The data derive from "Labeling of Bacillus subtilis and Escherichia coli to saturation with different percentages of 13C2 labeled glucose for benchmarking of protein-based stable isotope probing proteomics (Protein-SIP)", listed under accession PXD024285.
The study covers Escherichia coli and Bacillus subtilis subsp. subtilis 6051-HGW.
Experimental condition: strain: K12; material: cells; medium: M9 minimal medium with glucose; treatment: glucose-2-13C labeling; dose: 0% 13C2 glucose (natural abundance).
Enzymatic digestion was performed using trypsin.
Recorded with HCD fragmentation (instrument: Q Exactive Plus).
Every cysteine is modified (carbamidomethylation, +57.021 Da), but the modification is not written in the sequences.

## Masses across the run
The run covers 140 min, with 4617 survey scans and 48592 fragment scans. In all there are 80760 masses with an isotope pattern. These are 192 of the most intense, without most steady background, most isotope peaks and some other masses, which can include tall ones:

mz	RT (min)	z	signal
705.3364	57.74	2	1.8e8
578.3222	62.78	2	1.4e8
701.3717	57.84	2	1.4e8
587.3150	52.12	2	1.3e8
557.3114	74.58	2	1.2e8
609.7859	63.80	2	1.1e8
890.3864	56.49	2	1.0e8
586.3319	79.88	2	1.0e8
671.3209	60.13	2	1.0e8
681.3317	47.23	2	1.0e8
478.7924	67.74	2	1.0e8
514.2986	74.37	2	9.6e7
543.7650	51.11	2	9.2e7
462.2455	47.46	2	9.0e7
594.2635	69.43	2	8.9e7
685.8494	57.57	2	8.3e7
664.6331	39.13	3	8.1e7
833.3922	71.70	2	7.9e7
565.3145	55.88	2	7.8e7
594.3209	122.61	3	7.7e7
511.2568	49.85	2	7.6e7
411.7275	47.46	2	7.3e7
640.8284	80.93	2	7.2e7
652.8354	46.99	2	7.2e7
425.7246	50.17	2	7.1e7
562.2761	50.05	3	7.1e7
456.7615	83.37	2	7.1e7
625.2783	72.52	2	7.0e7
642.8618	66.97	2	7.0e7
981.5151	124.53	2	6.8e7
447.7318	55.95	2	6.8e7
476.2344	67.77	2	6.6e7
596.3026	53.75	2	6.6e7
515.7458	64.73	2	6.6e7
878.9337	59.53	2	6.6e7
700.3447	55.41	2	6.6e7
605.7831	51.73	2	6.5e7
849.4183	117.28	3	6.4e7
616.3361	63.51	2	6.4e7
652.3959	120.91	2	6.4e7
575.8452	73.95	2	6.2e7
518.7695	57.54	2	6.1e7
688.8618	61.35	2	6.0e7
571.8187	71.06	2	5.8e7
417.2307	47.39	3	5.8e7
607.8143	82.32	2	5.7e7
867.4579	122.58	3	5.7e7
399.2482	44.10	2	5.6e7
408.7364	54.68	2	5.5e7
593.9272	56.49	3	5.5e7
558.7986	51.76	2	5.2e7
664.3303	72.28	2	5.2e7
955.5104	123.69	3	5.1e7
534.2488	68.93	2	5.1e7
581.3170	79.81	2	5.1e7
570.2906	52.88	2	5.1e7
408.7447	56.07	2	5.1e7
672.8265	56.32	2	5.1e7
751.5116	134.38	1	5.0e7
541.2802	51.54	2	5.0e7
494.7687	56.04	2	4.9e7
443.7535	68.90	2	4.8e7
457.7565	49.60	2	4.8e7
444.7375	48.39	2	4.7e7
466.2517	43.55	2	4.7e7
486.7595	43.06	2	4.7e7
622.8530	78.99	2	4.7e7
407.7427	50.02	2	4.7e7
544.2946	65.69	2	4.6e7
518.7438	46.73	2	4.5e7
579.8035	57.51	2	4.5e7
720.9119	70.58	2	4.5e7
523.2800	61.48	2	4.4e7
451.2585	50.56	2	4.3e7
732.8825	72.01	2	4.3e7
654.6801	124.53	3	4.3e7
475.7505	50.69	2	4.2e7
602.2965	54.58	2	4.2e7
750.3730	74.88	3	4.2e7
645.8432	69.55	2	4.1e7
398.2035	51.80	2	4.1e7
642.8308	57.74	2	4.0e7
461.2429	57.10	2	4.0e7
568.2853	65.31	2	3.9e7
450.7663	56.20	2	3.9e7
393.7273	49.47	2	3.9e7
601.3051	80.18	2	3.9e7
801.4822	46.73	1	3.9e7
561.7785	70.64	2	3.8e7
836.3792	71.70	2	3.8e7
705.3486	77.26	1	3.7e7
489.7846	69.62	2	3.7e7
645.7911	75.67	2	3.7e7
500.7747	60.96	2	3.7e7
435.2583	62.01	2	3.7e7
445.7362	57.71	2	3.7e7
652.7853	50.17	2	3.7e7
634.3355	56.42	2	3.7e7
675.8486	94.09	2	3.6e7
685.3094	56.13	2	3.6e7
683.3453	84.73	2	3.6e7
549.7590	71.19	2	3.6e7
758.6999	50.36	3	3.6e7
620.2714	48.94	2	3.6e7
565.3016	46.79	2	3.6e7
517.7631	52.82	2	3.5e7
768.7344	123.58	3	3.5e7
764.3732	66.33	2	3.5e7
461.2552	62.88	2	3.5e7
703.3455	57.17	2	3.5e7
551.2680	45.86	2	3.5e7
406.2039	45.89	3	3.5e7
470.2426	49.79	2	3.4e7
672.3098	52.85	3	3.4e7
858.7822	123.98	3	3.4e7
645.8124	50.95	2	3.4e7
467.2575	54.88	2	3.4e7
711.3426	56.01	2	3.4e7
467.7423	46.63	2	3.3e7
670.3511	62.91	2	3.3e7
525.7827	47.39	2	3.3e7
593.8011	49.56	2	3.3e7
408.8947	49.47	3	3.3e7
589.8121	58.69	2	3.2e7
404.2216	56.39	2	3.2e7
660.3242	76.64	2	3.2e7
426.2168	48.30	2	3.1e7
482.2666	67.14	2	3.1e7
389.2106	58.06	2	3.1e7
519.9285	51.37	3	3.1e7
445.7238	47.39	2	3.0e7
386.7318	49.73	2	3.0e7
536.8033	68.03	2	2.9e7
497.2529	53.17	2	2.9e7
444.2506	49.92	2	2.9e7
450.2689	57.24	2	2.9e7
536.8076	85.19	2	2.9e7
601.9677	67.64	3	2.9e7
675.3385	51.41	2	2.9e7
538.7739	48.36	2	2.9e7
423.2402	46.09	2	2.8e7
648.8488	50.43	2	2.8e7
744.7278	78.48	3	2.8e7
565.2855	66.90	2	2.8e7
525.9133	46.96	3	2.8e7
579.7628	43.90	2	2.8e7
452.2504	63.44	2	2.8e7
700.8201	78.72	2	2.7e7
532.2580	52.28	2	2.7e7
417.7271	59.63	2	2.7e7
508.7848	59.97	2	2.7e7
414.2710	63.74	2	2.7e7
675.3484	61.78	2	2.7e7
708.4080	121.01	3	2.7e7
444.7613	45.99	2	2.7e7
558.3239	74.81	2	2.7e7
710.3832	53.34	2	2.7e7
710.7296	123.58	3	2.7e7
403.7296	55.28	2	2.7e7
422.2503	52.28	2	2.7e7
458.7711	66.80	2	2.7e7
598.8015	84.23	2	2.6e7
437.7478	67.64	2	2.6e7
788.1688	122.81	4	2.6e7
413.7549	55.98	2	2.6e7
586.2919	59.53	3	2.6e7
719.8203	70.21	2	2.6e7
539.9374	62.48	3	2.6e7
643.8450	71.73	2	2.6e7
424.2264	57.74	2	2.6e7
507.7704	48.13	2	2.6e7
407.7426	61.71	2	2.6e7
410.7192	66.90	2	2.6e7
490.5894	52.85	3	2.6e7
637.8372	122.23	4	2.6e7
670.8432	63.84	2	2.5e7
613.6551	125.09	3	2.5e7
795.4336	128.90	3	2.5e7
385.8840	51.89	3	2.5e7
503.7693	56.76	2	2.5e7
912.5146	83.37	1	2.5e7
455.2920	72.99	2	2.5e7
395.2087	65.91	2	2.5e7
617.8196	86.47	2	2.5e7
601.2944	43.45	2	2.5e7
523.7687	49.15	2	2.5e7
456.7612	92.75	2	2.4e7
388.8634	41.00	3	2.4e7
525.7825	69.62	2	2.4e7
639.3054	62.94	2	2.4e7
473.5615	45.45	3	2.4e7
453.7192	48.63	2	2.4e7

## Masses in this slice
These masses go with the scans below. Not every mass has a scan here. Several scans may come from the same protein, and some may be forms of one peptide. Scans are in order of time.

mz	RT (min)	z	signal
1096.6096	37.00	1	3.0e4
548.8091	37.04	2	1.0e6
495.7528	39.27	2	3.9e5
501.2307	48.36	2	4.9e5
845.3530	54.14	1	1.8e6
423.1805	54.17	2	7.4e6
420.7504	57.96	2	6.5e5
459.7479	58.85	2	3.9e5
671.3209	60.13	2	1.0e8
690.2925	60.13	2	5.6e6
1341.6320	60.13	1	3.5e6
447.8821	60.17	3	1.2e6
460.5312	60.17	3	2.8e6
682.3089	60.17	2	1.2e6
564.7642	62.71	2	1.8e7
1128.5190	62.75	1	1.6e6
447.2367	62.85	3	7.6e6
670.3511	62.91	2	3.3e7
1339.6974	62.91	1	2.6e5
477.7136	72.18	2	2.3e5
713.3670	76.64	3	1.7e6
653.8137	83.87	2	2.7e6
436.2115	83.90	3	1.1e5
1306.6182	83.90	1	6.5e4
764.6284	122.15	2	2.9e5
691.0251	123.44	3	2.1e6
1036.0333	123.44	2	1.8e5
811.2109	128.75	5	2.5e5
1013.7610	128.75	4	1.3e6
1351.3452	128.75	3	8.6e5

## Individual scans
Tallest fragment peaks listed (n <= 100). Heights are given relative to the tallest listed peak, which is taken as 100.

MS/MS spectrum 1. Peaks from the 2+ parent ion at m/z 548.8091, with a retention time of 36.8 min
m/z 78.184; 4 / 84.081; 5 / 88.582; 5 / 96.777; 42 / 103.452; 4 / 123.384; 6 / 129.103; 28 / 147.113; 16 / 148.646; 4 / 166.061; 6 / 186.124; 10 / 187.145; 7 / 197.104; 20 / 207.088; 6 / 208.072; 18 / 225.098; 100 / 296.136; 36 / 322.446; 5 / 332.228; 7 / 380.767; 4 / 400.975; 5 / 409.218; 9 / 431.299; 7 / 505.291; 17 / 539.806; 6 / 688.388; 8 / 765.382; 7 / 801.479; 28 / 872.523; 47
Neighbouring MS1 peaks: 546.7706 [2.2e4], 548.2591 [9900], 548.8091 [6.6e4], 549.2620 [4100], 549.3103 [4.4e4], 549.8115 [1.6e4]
Annotation: imm. K-17 (84.081), y1-18 (129.103), y1 (147.113), internal GK (186.124), a2 (197.104), b2-18 (207.088), b2 (225.098), b3 (296.136), y3 (332.228), b4 (409.218), y4 (431.299), y9^2 (505.291), precursor-18^2 (539.806), y6 (688.388), b7 (765.382), y7 (801.479), y8 (872.523)
Best candidate: SHAIEQVGKK
Est. probability: 0.99
Alternatives: n/a

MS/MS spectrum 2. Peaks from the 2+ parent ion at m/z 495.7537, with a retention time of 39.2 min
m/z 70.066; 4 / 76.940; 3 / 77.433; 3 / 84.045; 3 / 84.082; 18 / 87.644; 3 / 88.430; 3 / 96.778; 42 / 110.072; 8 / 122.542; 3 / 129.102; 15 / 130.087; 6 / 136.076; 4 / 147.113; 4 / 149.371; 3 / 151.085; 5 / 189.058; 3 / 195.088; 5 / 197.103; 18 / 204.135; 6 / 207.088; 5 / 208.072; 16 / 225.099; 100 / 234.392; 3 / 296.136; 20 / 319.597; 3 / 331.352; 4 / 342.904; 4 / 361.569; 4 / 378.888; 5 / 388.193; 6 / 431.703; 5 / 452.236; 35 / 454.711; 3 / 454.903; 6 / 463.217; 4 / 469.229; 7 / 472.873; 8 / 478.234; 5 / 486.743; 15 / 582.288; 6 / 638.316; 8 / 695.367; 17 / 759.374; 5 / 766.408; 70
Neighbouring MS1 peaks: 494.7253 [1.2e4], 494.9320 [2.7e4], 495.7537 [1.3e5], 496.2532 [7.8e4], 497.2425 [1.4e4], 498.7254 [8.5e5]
Against scan 1, the neutral mass is about 106.11 Da lighter. Shared peaks include scan 1's b2, b3 and y1. Moved by the same mass, divided by the ion's charge: scan 1's y6 to 582.288 (y5 here), y7 to 695.367 (y6 here), y8 to 766.408 (y7 here), y9^2 to 452.236 (y8^2 here).
Annotation: imm. Q-17 (84.045), imm. K-17 (84.082), imm. H (110.072), y1-18 (129.102), y1-17 (130.087), y1 (147.113), a2 (197.103), y2 (204.135), b2-18 (207.088), b2 (225.099), b3 (296.136), y8^2 (452.236), precursor-18^2 (486.743), y5 (582.288), y6 (695.367), y7 (766.408)
Best candidate: SHAIEQVGK, carrying a sodium ion in place of a proton (+21.982 Da) at an undetermined site
Est. probability: 0.90
Alternatives: n/a

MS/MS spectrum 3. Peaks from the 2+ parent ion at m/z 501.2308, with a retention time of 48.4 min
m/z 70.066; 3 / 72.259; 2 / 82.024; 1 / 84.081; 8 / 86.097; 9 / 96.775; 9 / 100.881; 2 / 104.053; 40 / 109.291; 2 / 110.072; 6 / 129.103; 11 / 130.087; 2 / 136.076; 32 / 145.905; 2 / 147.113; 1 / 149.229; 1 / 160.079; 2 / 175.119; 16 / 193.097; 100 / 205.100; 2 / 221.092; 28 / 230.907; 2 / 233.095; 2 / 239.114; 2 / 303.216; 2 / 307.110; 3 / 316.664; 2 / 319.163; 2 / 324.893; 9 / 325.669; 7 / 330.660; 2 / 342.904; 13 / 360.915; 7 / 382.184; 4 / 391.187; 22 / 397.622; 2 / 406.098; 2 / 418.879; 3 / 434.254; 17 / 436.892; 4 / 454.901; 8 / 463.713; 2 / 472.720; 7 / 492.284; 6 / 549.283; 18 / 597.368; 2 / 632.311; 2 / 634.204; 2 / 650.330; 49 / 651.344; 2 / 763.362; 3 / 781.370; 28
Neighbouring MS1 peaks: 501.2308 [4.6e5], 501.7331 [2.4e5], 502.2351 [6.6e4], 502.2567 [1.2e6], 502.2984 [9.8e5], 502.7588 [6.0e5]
Annotation: imm. K-17 (84.081), imm. M (104.053), imm. Y (136.076), y1 (175.119), a2 (193.097), internal MT-28 (205.100), b2 (221.092), internal MT (233.095), y2 (303.216), y5-18^2 (316.664), y5^2 (325.669), y6-18^2 (382.184), y6^2 (391.187), y3 (434.254), y7-18^2 (463.713), y7^2 (472.720), y4 (549.283), y5 (650.330), y6-18 (763.362), y6 (781.370)
Best candidate: GYMTDMKR
Est. probability: 0.99
Alternatives: n/a

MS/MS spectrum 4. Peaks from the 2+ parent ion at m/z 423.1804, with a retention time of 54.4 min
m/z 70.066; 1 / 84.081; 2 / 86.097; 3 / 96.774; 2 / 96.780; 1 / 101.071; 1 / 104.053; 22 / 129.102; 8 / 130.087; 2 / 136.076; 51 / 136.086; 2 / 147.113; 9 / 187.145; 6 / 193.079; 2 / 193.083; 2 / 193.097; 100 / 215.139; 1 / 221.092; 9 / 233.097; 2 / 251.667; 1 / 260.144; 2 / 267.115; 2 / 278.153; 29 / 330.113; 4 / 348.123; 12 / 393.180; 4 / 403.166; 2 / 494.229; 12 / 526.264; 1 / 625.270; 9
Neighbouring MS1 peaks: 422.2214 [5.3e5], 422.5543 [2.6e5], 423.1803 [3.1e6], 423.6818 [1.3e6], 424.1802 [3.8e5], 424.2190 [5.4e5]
Compared with scan 3, this peptide measures about 156.10 Da lighter. The peaks in common include that scan's b2. Moved by the same mass: scan 3's y2 to 147.113 (y1 here), y3 to 278.153 (y2 here), y4 to 393.180 (y3 here), y5 to 494.229 (y4 here), y6 to 625.270 (y5 here).
Annotation: imm. K-17 (84.081), imm. M (104.053), y1-18 (129.102), y1-17 (130.087), imm. Y (136.076), y1 (147.113), a2 (193.097), b2 (221.092), internal MT (233.097), y2-18 (260.144), y2 (278.153), internal MTD-18 (330.113), internal MTD (348.123), y3 (393.180), y4 (494.229), y5 (625.270)
Best candidate: GYMTDMK
Est. probability: 0.99
Alternatives: n/a

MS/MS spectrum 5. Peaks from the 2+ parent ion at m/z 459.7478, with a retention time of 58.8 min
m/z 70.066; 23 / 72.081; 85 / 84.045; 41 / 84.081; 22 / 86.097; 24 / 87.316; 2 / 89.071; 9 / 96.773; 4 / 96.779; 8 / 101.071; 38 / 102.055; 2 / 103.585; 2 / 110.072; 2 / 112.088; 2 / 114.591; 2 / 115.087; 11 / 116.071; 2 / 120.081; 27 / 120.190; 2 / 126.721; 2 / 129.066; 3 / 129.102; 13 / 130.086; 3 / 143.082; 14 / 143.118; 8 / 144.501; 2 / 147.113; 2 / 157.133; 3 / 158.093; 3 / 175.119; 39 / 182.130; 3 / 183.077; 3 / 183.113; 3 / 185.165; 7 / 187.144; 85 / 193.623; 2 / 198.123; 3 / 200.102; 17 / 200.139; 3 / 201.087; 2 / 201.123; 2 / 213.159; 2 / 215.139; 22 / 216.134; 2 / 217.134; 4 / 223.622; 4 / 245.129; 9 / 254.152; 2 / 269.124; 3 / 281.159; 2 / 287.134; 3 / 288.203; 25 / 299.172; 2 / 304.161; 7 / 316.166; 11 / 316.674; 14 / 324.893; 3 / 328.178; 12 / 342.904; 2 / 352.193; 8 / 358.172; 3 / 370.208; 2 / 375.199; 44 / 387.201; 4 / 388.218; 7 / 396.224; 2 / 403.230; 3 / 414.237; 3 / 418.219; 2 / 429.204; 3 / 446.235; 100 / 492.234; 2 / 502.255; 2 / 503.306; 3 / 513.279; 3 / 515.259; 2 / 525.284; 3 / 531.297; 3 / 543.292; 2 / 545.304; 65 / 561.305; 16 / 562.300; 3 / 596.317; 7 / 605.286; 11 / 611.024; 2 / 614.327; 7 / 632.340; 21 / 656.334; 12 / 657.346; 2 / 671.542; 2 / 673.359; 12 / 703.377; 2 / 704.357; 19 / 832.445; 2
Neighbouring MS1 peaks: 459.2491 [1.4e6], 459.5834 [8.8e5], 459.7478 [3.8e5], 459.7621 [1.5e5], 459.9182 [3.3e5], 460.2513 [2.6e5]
Annotation: imm. V (72.081), imm. L/I (86.097), imm. R-17 (112.088), y1-17 (158.093), y1 (175.119), a2 (187.144), b2 (215.139), y2 (288.203), y3 (403.230), y5 (605.286), y6 (704.357)
Best candidate: TIVSDDIR
Est. probability: 0.98
Alternatives: n/a
Further peaks fit a co-eluting peptide: KSTPFAAQVAAER (3+, m/z 459.25): b2 (216.134), y2 (304.161), y3 (375.199), b4 (414.237), y4 (446.235), y5 (545.304), b5 (561.305), b6 (632.340), y6 (673.359), b7 (703.377)

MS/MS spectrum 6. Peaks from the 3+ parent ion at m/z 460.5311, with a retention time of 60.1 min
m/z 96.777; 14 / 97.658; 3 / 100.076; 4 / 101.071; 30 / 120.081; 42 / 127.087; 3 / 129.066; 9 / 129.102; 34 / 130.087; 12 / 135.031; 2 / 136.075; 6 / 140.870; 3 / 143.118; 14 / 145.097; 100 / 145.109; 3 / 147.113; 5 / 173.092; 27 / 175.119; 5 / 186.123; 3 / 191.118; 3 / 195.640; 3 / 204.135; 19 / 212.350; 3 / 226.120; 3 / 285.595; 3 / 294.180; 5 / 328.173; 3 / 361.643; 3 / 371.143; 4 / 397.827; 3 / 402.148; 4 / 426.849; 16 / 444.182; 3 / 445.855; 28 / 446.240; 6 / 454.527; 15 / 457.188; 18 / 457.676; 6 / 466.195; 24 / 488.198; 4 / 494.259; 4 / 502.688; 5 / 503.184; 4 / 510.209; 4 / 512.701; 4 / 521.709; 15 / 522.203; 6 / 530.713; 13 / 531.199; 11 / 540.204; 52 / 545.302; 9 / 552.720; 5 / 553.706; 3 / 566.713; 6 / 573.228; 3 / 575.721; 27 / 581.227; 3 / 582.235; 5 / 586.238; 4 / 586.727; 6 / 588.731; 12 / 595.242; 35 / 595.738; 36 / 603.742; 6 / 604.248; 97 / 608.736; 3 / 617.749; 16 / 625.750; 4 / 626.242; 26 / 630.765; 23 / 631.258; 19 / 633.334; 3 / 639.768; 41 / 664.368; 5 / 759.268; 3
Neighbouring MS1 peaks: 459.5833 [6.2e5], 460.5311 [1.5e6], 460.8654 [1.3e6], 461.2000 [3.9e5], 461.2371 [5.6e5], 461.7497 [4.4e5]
Annotation: imm. Q (101.071), imm. F (120.081), y1-18 (129.102), y1-17 (130.087), imm. Y (136.075), a2 (145.097), y1 (147.113), b2 (173.092), y2-18 (186.123), y2 (204.135), internal PQ (226.120), y6-18^2 (371.143), y11^3 (426.849), precursor-18^3 (454.527), y8-18^2 (457.188), y8-17^2 (457.676), y8^2 (466.195), y9-18^2 (521.709), y9-17^2 (522.203), y9^2 (530.713), y10-18^2 (595.242), y10-17^2 (595.738), y10^2 (604.248), y11-18^2 (630.765), y11-17^2 (631.258), y11^2 (639.768)
Best candidate: TAFETAPQYEGK with a calcium ion in place of two protons (+37.947 Da); the site is not settled
Est. probability: 0.90
Alternatives: n/a

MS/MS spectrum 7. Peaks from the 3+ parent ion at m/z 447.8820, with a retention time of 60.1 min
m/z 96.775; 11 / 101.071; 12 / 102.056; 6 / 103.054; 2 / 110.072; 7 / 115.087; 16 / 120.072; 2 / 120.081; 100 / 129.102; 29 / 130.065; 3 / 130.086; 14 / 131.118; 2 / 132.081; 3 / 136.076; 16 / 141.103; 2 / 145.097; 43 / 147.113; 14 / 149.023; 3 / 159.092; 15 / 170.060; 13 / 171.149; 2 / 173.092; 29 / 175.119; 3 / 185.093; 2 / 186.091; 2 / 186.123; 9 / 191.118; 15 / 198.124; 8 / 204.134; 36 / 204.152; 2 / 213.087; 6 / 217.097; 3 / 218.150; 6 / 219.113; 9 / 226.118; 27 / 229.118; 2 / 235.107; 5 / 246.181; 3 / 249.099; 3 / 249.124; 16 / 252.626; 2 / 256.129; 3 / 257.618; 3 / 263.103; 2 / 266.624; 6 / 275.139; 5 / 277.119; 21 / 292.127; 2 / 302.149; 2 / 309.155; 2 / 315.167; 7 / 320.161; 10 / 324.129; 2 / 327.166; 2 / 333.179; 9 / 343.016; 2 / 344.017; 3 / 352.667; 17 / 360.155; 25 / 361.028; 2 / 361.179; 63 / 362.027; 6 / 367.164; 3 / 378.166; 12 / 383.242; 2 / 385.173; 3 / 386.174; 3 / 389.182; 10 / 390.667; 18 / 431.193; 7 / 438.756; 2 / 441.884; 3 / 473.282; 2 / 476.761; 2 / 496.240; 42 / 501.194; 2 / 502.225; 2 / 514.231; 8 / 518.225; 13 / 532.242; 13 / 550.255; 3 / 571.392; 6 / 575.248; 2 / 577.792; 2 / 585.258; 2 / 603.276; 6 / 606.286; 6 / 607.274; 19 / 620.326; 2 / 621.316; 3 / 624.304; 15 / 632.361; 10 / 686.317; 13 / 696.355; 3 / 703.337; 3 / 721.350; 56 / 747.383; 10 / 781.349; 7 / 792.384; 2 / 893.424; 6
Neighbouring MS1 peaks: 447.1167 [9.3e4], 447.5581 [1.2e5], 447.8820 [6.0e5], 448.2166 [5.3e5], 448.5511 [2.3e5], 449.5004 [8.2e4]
Compared with scan 6, this peptide measures about 37.95 Da lighter. Recurring here: scan 6's b2, y1 and y2.
Annotation: imm. Q (101.071), imm. E (102.056), imm. F (120.081), y1-18 (129.102), y1-17 (130.086), imm. Y (136.076), a2 (145.097), y1 (147.113), b2 (173.092), y2-18 (186.123), internal AF-28 (191.118), internal PQ-28 (198.124), y2 (204.134), internal AF (219.113), internal PQ (226.118), internal FE-28 (249.124), internal FE (277.119), internal QY (292.127), b3-18 (302.149), y3-18 (315.167), b3 (320.161), y3 (333.179), y6-17^2 (352.667), internal FET-18 (360.155), y6^2 (361.179), internal FET (378.166), internal PQY (389.182), b4-18 (431.193), precursor-18^3 (441.884), y4 (496.240), internal PQYE (518.225), b5-18 (532.242), b5 (550.255), internal PQYEG (575.248), b6-18 (603.276), y5-18 (606.286), y5-17 (607.274), y5 (624.304), y6-18 (703.337), y6 (721.350), y7 (792.384), y8 (893.424)
Best candidate: TAFETAPQYEGK
Est. probability: 0.99
Alternatives: n/a

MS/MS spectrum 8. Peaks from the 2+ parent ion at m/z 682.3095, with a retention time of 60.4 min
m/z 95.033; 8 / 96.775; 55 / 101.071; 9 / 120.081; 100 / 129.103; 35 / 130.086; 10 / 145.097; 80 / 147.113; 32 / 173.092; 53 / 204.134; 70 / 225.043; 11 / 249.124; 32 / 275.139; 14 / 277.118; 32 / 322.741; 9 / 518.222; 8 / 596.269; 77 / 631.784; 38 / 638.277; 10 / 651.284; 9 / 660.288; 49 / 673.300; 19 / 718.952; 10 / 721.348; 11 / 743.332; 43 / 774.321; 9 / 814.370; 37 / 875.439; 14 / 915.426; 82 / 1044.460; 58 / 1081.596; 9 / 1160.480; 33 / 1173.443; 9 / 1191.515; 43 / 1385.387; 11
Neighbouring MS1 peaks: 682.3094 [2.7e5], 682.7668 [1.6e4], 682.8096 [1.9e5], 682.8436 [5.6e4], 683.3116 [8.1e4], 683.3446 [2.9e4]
Against scan 7, the neutral mass is about 21.98 Da heavier. The peaks in common include scan 7's b2, y1 and y2. Moved by the same mass: scan 7's y4 to 518.222, y6 to 743.332, y7 to 814.370, y8 to 915.426.
Annotation: imm. Q (101.071), imm. F (120.081), y1-18 (129.103), y1-17 (130.086), a2 (145.097), y1 (147.113), b2 (173.092), y2 (204.134), internal FE-28 (249.124), internal FE (277.118), y4 (518.222), y10^2 (596.269), y11^2 (631.784), precursor-18^2 (673.300), y6 (743.332), y7 (814.370), y8 (915.426), y9 (1044.460), b10 (1160.480)
Best candidate: TAFETAPQYEGK and a sodium ion in place of a proton (+21.982 Da), position not fixed by the fragments
Est. probability: 0.90
Alternatives: n/a

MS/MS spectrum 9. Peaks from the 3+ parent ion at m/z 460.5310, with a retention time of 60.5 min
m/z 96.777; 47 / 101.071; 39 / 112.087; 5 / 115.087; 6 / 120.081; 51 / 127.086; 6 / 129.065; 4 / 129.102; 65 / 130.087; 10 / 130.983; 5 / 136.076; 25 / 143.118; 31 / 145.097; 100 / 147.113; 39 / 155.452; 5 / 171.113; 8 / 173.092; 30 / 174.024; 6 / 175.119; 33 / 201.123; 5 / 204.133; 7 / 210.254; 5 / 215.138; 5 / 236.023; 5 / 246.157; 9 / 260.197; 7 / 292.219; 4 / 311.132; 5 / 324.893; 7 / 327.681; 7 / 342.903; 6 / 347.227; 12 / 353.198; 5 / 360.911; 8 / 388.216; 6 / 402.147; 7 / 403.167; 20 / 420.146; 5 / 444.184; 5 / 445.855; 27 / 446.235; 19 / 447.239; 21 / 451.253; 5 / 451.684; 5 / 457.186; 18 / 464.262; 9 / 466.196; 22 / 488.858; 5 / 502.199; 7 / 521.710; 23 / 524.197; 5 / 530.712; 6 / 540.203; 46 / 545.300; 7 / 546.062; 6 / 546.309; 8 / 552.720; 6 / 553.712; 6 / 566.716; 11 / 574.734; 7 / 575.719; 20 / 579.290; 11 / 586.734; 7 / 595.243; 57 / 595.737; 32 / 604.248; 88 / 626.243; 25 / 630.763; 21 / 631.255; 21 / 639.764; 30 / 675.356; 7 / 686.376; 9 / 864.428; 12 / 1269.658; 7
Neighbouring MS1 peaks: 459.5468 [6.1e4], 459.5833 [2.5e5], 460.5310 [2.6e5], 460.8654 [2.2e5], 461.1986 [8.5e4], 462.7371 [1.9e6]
The same precursor as scan 6 and at about the same time. Shared peaks include that scan's b2, y1, y2, y8^2, y9^2, y10^2 and y11^2.
Annotation: imm. Q (101.071), imm. F (120.081), y1-18 (129.102), y1-17 (130.087), imm. Y (136.076), a2 (145.097), y1 (147.113), b2 (173.092), y2 (204.133), y10^3 (403.167), y8-18^2 (457.186), y8^2 (466.196), y9-18^2 (521.710), y9^2 (530.712), y10-18^2 (595.243), y10-17^2 (595.737), y10^2 (604.248), y11-18^2 (630.763), y11-17^2 (631.255), y11^2 (639.764)
Best candidate: TAFETAPQYEGK plus a calcium ion in place of two protons (+37.947 Da), site not determined
Est. probability: 0.90
Alternatives: n/a

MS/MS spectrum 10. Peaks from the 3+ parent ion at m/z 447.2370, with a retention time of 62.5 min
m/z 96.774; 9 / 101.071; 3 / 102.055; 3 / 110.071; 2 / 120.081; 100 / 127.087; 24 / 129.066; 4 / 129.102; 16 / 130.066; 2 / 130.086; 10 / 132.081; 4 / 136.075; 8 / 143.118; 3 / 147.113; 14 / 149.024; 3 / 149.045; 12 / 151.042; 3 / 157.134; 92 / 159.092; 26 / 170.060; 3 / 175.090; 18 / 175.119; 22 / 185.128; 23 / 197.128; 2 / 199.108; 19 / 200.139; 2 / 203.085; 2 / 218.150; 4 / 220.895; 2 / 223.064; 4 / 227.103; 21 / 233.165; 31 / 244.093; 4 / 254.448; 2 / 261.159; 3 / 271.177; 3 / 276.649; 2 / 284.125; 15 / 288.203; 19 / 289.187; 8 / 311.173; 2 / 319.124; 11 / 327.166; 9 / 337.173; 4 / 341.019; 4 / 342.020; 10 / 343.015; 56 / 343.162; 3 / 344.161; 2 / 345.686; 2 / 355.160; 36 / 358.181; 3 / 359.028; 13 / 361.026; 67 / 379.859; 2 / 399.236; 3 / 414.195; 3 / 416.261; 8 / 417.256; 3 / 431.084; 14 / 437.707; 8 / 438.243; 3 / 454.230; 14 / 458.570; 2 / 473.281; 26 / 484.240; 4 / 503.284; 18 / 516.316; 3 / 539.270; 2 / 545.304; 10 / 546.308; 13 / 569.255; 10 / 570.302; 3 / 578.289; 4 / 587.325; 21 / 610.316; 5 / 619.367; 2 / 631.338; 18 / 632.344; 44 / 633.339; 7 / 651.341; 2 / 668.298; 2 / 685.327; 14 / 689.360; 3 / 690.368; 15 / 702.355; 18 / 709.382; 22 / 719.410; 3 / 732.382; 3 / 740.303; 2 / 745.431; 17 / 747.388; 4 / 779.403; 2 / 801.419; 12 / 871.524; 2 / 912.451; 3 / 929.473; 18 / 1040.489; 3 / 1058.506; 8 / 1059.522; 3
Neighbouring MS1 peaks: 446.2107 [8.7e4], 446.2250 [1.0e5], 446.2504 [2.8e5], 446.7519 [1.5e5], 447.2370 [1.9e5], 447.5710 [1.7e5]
Annotation: imm. Q (101.071), imm. E (102.055), a2 (157.134), y1 (175.119), b2 (185.128), y2-17 (271.177), internal PEG (284.125), y2 (288.203), y6-17^2 (343.162), internal PEGA (355.160), y3-17 (399.236), y3 (416.261), internal PEGAV (454.230), y4 (473.281), internal PEGAVD (569.255), y5-17 (570.302), y11^2 (578.289), y5 (587.325), y6-17 (685.327), y6 (702.355), y7 (801.419), y9-17 (912.451), y9 (929.473)
Best candidate: AIPEGAVDNGQLR
Est. probability: 0.99
Alternatives: n/a

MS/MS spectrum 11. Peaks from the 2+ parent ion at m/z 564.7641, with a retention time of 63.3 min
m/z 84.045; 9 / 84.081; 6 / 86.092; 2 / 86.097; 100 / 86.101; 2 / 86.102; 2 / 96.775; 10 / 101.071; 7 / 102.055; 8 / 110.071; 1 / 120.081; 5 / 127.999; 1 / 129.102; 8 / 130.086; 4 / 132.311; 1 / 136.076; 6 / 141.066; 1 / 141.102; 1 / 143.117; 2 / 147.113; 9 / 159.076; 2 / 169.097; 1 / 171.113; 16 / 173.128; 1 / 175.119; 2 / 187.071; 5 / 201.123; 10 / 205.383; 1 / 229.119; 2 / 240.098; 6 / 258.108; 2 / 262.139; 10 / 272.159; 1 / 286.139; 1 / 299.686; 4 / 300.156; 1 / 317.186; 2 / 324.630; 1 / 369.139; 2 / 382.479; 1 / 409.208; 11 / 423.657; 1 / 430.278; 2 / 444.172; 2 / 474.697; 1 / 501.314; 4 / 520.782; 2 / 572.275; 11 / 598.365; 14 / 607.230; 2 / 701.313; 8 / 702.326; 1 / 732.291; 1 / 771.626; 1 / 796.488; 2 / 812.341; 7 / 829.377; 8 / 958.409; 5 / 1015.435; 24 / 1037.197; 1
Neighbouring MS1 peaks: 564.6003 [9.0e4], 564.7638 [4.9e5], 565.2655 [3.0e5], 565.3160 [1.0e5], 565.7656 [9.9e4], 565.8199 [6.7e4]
Annotation: imm. E-18 (84.045), imm. K-17 (84.081), imm. L/I (86.097), imm. Q (101.071), imm. E (102.055), imm. F (120.081), y1-18 (129.102), y1-17 (130.086), imm. Y (136.076), a2 (143.117), y1 (147.113), internal GE-28 (159.076), b2 (171.113), internal GE (187.071), internal EQ-18 (240.098), internal EQ (258.108), y2 (262.139), a3 (272.159), b3 (300.156), y3 (409.208), internal GEQE (444.172), y4 (572.275), y5 (701.313), y6-17 (812.341), y6 (829.377), y7 (958.409), y8 (1015.435)
Best candidate: IGEQEYFDK
Est. probability: 0.99
Alternatives: n/a

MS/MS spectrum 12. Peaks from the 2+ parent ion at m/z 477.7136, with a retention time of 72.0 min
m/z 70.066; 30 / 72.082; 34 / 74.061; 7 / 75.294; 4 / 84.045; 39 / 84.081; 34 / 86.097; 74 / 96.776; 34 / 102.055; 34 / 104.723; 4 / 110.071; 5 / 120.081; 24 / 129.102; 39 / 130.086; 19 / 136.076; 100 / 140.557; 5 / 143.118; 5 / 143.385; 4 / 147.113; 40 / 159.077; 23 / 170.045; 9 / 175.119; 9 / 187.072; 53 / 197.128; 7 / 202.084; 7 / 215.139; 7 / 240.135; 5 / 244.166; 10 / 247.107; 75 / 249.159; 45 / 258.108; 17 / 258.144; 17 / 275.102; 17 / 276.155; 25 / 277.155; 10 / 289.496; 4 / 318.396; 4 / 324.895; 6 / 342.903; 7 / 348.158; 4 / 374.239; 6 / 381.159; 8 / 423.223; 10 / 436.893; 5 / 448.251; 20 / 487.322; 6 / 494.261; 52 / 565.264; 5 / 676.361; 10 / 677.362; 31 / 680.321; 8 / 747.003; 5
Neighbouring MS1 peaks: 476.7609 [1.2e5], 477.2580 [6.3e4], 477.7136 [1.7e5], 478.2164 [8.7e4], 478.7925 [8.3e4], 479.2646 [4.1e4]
Annotation: a1 (84.045), imm. K-17 (84.081), imm. E (102.055), imm. F (120.081), y1-18 (129.102), y1-17 (130.086), imm. Y (136.076), y1 (147.113), internal GE-28 (159.077), internal GE (187.072), a2 (247.107), internal GEA (258.108), y2-18 (258.144), b2 (275.102), y2 (276.155), y3 (423.223), y4 (494.261), y6 (680.321)
Best candidate: (pyro)-QYGEAFEK
Est. probability: 0.99
Alternatives: n/a

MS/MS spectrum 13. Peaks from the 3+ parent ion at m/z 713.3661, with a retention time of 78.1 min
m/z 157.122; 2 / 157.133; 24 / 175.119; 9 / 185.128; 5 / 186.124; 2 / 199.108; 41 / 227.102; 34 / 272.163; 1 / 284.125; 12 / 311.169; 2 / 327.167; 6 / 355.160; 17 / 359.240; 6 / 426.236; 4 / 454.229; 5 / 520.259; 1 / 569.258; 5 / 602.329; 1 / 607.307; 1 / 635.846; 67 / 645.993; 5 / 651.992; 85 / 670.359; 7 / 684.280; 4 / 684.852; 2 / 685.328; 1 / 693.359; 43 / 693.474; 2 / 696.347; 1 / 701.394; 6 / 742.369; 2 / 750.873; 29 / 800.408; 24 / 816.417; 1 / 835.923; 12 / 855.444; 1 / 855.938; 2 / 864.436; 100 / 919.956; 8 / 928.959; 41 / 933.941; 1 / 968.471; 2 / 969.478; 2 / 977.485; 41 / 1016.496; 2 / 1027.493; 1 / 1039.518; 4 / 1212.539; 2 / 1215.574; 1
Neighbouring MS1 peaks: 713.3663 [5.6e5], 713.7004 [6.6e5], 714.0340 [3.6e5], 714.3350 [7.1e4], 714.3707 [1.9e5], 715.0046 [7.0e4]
Compared with scan 10, the neutral mass is about 798.39 Da heavier. Shared peaks include scan 10's b2 and y1. Moved by the same mass, divided by the ion's charge: that scan's y11^2 to 977.485 (y18^2 here).
Annotation: a2 (157.133), y1 (175.119), b2 (185.128), internal PE-28 (199.108), internal PE (227.102), internal PEG (284.125), internal PEGA (355.160), y3 (359.240), internal PEGAV (454.229), internal PEGAVD (569.258), y5 (602.329), y11^2 (635.846), y18^3 (651.992), y12-17^2 (684.852), y12^2 (693.359), y6 (701.394), y13^2 (750.873), y14^2 (800.408), y7 (816.417), y15^2 (835.923), y16^2 (864.436), y17-18^2 (919.956), y17^2 (928.959), y18-18^2 (968.471), y18^2 (977.485)
Best candidate: AIPEGAVDN(deam)GQLRDVNEAIR
Est. probability: 0.99
Alternatives: n/a

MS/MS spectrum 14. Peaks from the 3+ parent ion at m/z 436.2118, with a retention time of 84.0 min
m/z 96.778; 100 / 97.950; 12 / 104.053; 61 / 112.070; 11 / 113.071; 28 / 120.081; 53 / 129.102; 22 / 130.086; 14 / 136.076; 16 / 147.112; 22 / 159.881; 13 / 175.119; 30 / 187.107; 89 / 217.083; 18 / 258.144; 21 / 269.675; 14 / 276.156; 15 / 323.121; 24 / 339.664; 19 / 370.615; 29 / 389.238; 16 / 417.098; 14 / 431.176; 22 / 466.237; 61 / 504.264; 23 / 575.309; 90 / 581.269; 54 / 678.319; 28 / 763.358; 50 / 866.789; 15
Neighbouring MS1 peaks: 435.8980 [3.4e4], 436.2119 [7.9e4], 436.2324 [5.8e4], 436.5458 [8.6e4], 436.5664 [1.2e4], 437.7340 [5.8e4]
Annotation: imm. M (104.053), y1-18 (129.102), y1-17 (130.086), y1 (147.112), a2 (187.107), internal DT (217.083), y2-18 (258.144), y2 (276.156), y3 (389.238), b4 (431.176), y4 (504.264), y7 (763.358)
Best candidate: DVDTLGMADIEK
Est. probability: 0.99
Alternatives: n/a

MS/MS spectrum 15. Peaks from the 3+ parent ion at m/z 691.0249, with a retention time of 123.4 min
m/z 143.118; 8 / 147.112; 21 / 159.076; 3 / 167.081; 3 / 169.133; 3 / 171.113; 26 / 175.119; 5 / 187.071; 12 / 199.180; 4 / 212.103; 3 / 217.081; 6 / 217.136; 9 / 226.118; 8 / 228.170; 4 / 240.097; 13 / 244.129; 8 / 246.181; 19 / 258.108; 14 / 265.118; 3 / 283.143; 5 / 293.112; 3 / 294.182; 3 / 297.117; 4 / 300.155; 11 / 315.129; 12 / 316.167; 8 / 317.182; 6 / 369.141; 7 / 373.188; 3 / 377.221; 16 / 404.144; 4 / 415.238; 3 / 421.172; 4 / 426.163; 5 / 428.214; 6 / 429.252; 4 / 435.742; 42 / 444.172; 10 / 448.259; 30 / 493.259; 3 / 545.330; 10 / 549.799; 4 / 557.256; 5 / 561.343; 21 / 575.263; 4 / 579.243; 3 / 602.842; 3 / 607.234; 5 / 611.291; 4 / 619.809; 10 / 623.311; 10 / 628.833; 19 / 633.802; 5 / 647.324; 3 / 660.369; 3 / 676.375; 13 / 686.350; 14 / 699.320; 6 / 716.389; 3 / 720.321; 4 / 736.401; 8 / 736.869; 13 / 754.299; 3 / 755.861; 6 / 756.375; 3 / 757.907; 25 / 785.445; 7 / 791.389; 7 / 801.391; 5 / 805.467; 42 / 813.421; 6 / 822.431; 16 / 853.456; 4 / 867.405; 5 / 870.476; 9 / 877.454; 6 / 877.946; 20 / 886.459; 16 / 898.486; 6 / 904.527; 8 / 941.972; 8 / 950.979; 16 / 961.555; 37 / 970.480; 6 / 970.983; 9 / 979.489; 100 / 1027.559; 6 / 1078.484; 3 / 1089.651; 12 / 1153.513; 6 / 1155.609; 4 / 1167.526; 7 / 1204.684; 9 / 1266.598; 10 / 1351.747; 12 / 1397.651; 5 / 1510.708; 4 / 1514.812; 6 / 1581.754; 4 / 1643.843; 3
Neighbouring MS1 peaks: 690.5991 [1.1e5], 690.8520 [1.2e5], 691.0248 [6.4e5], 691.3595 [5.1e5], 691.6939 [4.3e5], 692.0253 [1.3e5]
Compared with scan 11, the neutral mass is about 942.54 Da heavier. Recurring here: that scan's b2, b3 and y1. Moved by the same mass: that scan's y2 to 1204.684 (y11 here), y3 to 1351.747 (y12 here), y4 to 1514.812 (y13 here), y5 to 1643.843 (y14 here).
Annotation: a2 (143.118), y1 (147.112), internal GE-28 (159.076), b2 (171.113), internal GE (187.071), y2-18 (228.170), internal EQ-18 (240.097), internal DK (244.129), y2 (246.181), internal EQ (258.108), internal EY-28 (265.118), internal EY (293.112), internal GEQ-18 (297.117), b3 (300.155), internal GEQ (315.129), internal MIA (316.167), y3 (377.221), internal IAMV (415.238), internal QEY (421.172), internal YFD (426.163), b4 (428.214), internal LMIA (429.252), internal GEQE (444.172), y4 (448.259), y10^2 (545.330), b5 (557.256), y5 (561.343), b10-18^2 (575.263), y11^2 (602.842), b11^2 (633.802), y12^2 (676.375), b6 (720.321), b13^2 (755.861), y13^2 (757.907), y7 (805.467), y14-18^2 (813.421), y14^2 (822.431), y15-18^2 (877.454), y15-17^2 (877.946), y15^2 (886.459), y8 (904.527), y16-18^2 (941.972), y16^2 (950.979), y9 (961.555), y17-18^2 (970.480), y17-17^2 (970.983), y17^2 (979.489), y10 (1089.651), b10 (1167.526), y11 (1204.684), b11 (1266.598), y12 (1351.747), b13 (1510.708), y13 (1514.812), y14 (1643.843)
Best candidate: IGEQEYFDKGVLMIAMVK
Est. probability: 0.99
Alternatives: n/a

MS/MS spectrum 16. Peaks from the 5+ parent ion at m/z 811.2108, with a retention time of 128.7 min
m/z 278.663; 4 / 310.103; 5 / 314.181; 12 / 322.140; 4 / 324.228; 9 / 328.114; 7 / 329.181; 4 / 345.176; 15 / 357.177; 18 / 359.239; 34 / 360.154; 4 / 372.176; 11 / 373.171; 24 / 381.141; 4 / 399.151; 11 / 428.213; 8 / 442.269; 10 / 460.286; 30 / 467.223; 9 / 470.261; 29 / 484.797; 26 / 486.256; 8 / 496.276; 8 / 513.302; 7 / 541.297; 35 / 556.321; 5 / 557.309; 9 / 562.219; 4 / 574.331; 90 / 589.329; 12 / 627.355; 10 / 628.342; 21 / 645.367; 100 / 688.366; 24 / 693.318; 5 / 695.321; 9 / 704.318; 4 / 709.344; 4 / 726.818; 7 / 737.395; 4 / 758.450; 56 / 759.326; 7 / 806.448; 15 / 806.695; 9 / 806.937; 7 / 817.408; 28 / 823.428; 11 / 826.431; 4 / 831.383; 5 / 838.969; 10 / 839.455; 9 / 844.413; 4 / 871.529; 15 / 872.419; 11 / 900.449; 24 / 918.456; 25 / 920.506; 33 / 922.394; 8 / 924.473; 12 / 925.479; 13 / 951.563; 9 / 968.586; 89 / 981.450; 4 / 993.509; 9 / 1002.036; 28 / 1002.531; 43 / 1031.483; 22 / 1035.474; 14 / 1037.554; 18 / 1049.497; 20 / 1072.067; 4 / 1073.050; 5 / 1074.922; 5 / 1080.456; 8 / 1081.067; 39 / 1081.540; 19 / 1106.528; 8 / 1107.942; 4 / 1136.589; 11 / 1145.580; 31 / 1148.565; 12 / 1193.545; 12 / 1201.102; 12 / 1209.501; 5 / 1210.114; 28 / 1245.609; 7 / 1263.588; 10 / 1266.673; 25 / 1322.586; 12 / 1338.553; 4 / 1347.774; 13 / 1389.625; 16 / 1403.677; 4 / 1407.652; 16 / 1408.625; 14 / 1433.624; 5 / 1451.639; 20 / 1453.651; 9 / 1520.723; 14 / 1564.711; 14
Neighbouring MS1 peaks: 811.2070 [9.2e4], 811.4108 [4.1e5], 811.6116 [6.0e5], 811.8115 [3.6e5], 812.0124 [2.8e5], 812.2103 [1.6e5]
Annotation: y5-18^2 (278.663), y6-18^2 (314.181), internal SAY (322.140), internal LPL (324.228), a4 (329.181), b4 (357.177), y3 (359.239), internal IEE (372.176), internal DSGI (373.171), a5 (442.269), y4 (460.286), internal ESLH (467.223), b5 (470.261), y9^2 (484.797), a6 (513.302), b6 (541.297), y5-18 (556.321), y5-17 (557.309), y5 (574.331), y6-18 (627.355), y6-17 (628.342), y6 (645.367), b7 (688.366), y7 (758.450), b8 (817.408), y15^2 (838.969), y8 (871.529), b9-18 (900.449), b9 (918.456), y16^2 (920.506), y9-17 (951.563), y9 (968.586), y17-17^2 (993.509), y17^2 (1002.036), y17^2 13C (1002.531), b10-18 (1031.483), y18^2 (1037.554), b10 (1049.497), y19-18^2 (1072.067), y19^2 (1081.067), y20-18^2 (1136.589), y20^2 (1145.580), b11 (1148.565), y21-18^2 (1201.102), y21^2 (1210.114), b12 (1263.588), y12 (1347.774), b14-18 (1389.625), b14 (1407.652), b15 (1520.723)
Best candidate: AGVELAFETMVDSGIIEESAYYESLHELPLIANTIAR
Est. probability: 0.99
Alternatives: n/a

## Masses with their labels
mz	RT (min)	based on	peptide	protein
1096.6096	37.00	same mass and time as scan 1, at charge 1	SHAIEQVGKK	ilvC
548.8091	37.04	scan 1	SHAIEQVGKK	ilvC
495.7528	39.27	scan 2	SHAIEQVGK + a sodium ion in place of a proton (+21.982 Da) (site open)	ilvC
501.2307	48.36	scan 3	GYMTDMKR	ilvC
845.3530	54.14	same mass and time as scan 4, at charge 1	GYMTDMK	ilvC
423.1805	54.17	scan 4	GYMTDMK	ilvC
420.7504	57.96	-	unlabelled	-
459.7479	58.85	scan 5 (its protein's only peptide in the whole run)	TIVSDDIR	traJ (rests on one peptide)
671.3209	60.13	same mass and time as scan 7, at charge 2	TAFETAPQYEGK	ilvC
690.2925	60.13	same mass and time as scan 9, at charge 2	TAFETAPQYEGK + a calcium ion in place of two protons (+37.947 Da) (site open)	ilvC
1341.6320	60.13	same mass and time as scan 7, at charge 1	TAFETAPQYEGK	ilvC
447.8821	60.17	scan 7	TAFETAPQYEGK	ilvC
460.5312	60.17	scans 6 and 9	TAFETAPQYEGK, carrying a calcium ion in place of two protons (+37.947 Da) at an undetermined site	ilvC
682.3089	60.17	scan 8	TAFETAPQYEGK and a sodium ion in place of a proton (+21.982 Da), position not fixed by the fragments	ilvC
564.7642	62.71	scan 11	IGEQEYFDK	ilvC
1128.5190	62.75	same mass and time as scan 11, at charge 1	IGEQEYFDK	ilvC
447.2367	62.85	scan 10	AIPEGAVDNGQLR	ilvC
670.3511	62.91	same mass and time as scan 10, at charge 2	AIPEGAVDNGQLR	ilvC
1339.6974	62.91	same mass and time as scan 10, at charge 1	AIPEGAVDNGQLR	ilvC
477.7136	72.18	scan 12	(pyro)-QYGEAFEK	sucB
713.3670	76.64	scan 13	AIPEGAVDN(deam)GQLRDVNEAIR	ilvC
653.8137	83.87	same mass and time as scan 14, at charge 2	DVDTLGMADIEK	sucB
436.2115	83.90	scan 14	DVDTLGMADIEK	sucB
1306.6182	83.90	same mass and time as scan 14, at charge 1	DVDTLGMADIEK	sucB
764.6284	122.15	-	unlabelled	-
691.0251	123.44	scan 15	IGEQEYFDKGVLMIAMVK	ilvC
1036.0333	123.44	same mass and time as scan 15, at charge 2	IGEQEYFDKGVLMIAMVK	ilvC
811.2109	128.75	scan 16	AGVELAFETMVDSGIIEESAYYESLHELPLIANTIAR	ilvC
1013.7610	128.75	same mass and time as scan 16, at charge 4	AGVELAFETMVDSGIIEESAYYESLHELPLIANTIAR	ilvC
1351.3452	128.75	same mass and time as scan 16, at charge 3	AGVELAFETMVDSGIIEESAYYESLHELPLIANTIAR	ilvC

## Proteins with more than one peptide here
- Scans 1, 2, 3, 4, 6, 7, 8, 9, 10, 11, 13, 15 and 16: 10 peptides of Ketol-acid reductoisomerase (NADP(+)) (ilvC, P05793). These scans cover residues 337-403, 447-476 and 479-486 of its 491 residues.
- Scans 12 and 14: 2 peptides of Dihydrolipoyllysine-residue succinyltransferase component of 2-oxoglutarate dehydrogenase complex (sucB, P0AFG7). These scans cover residues 219-226 and 286-297 of its 405 residues.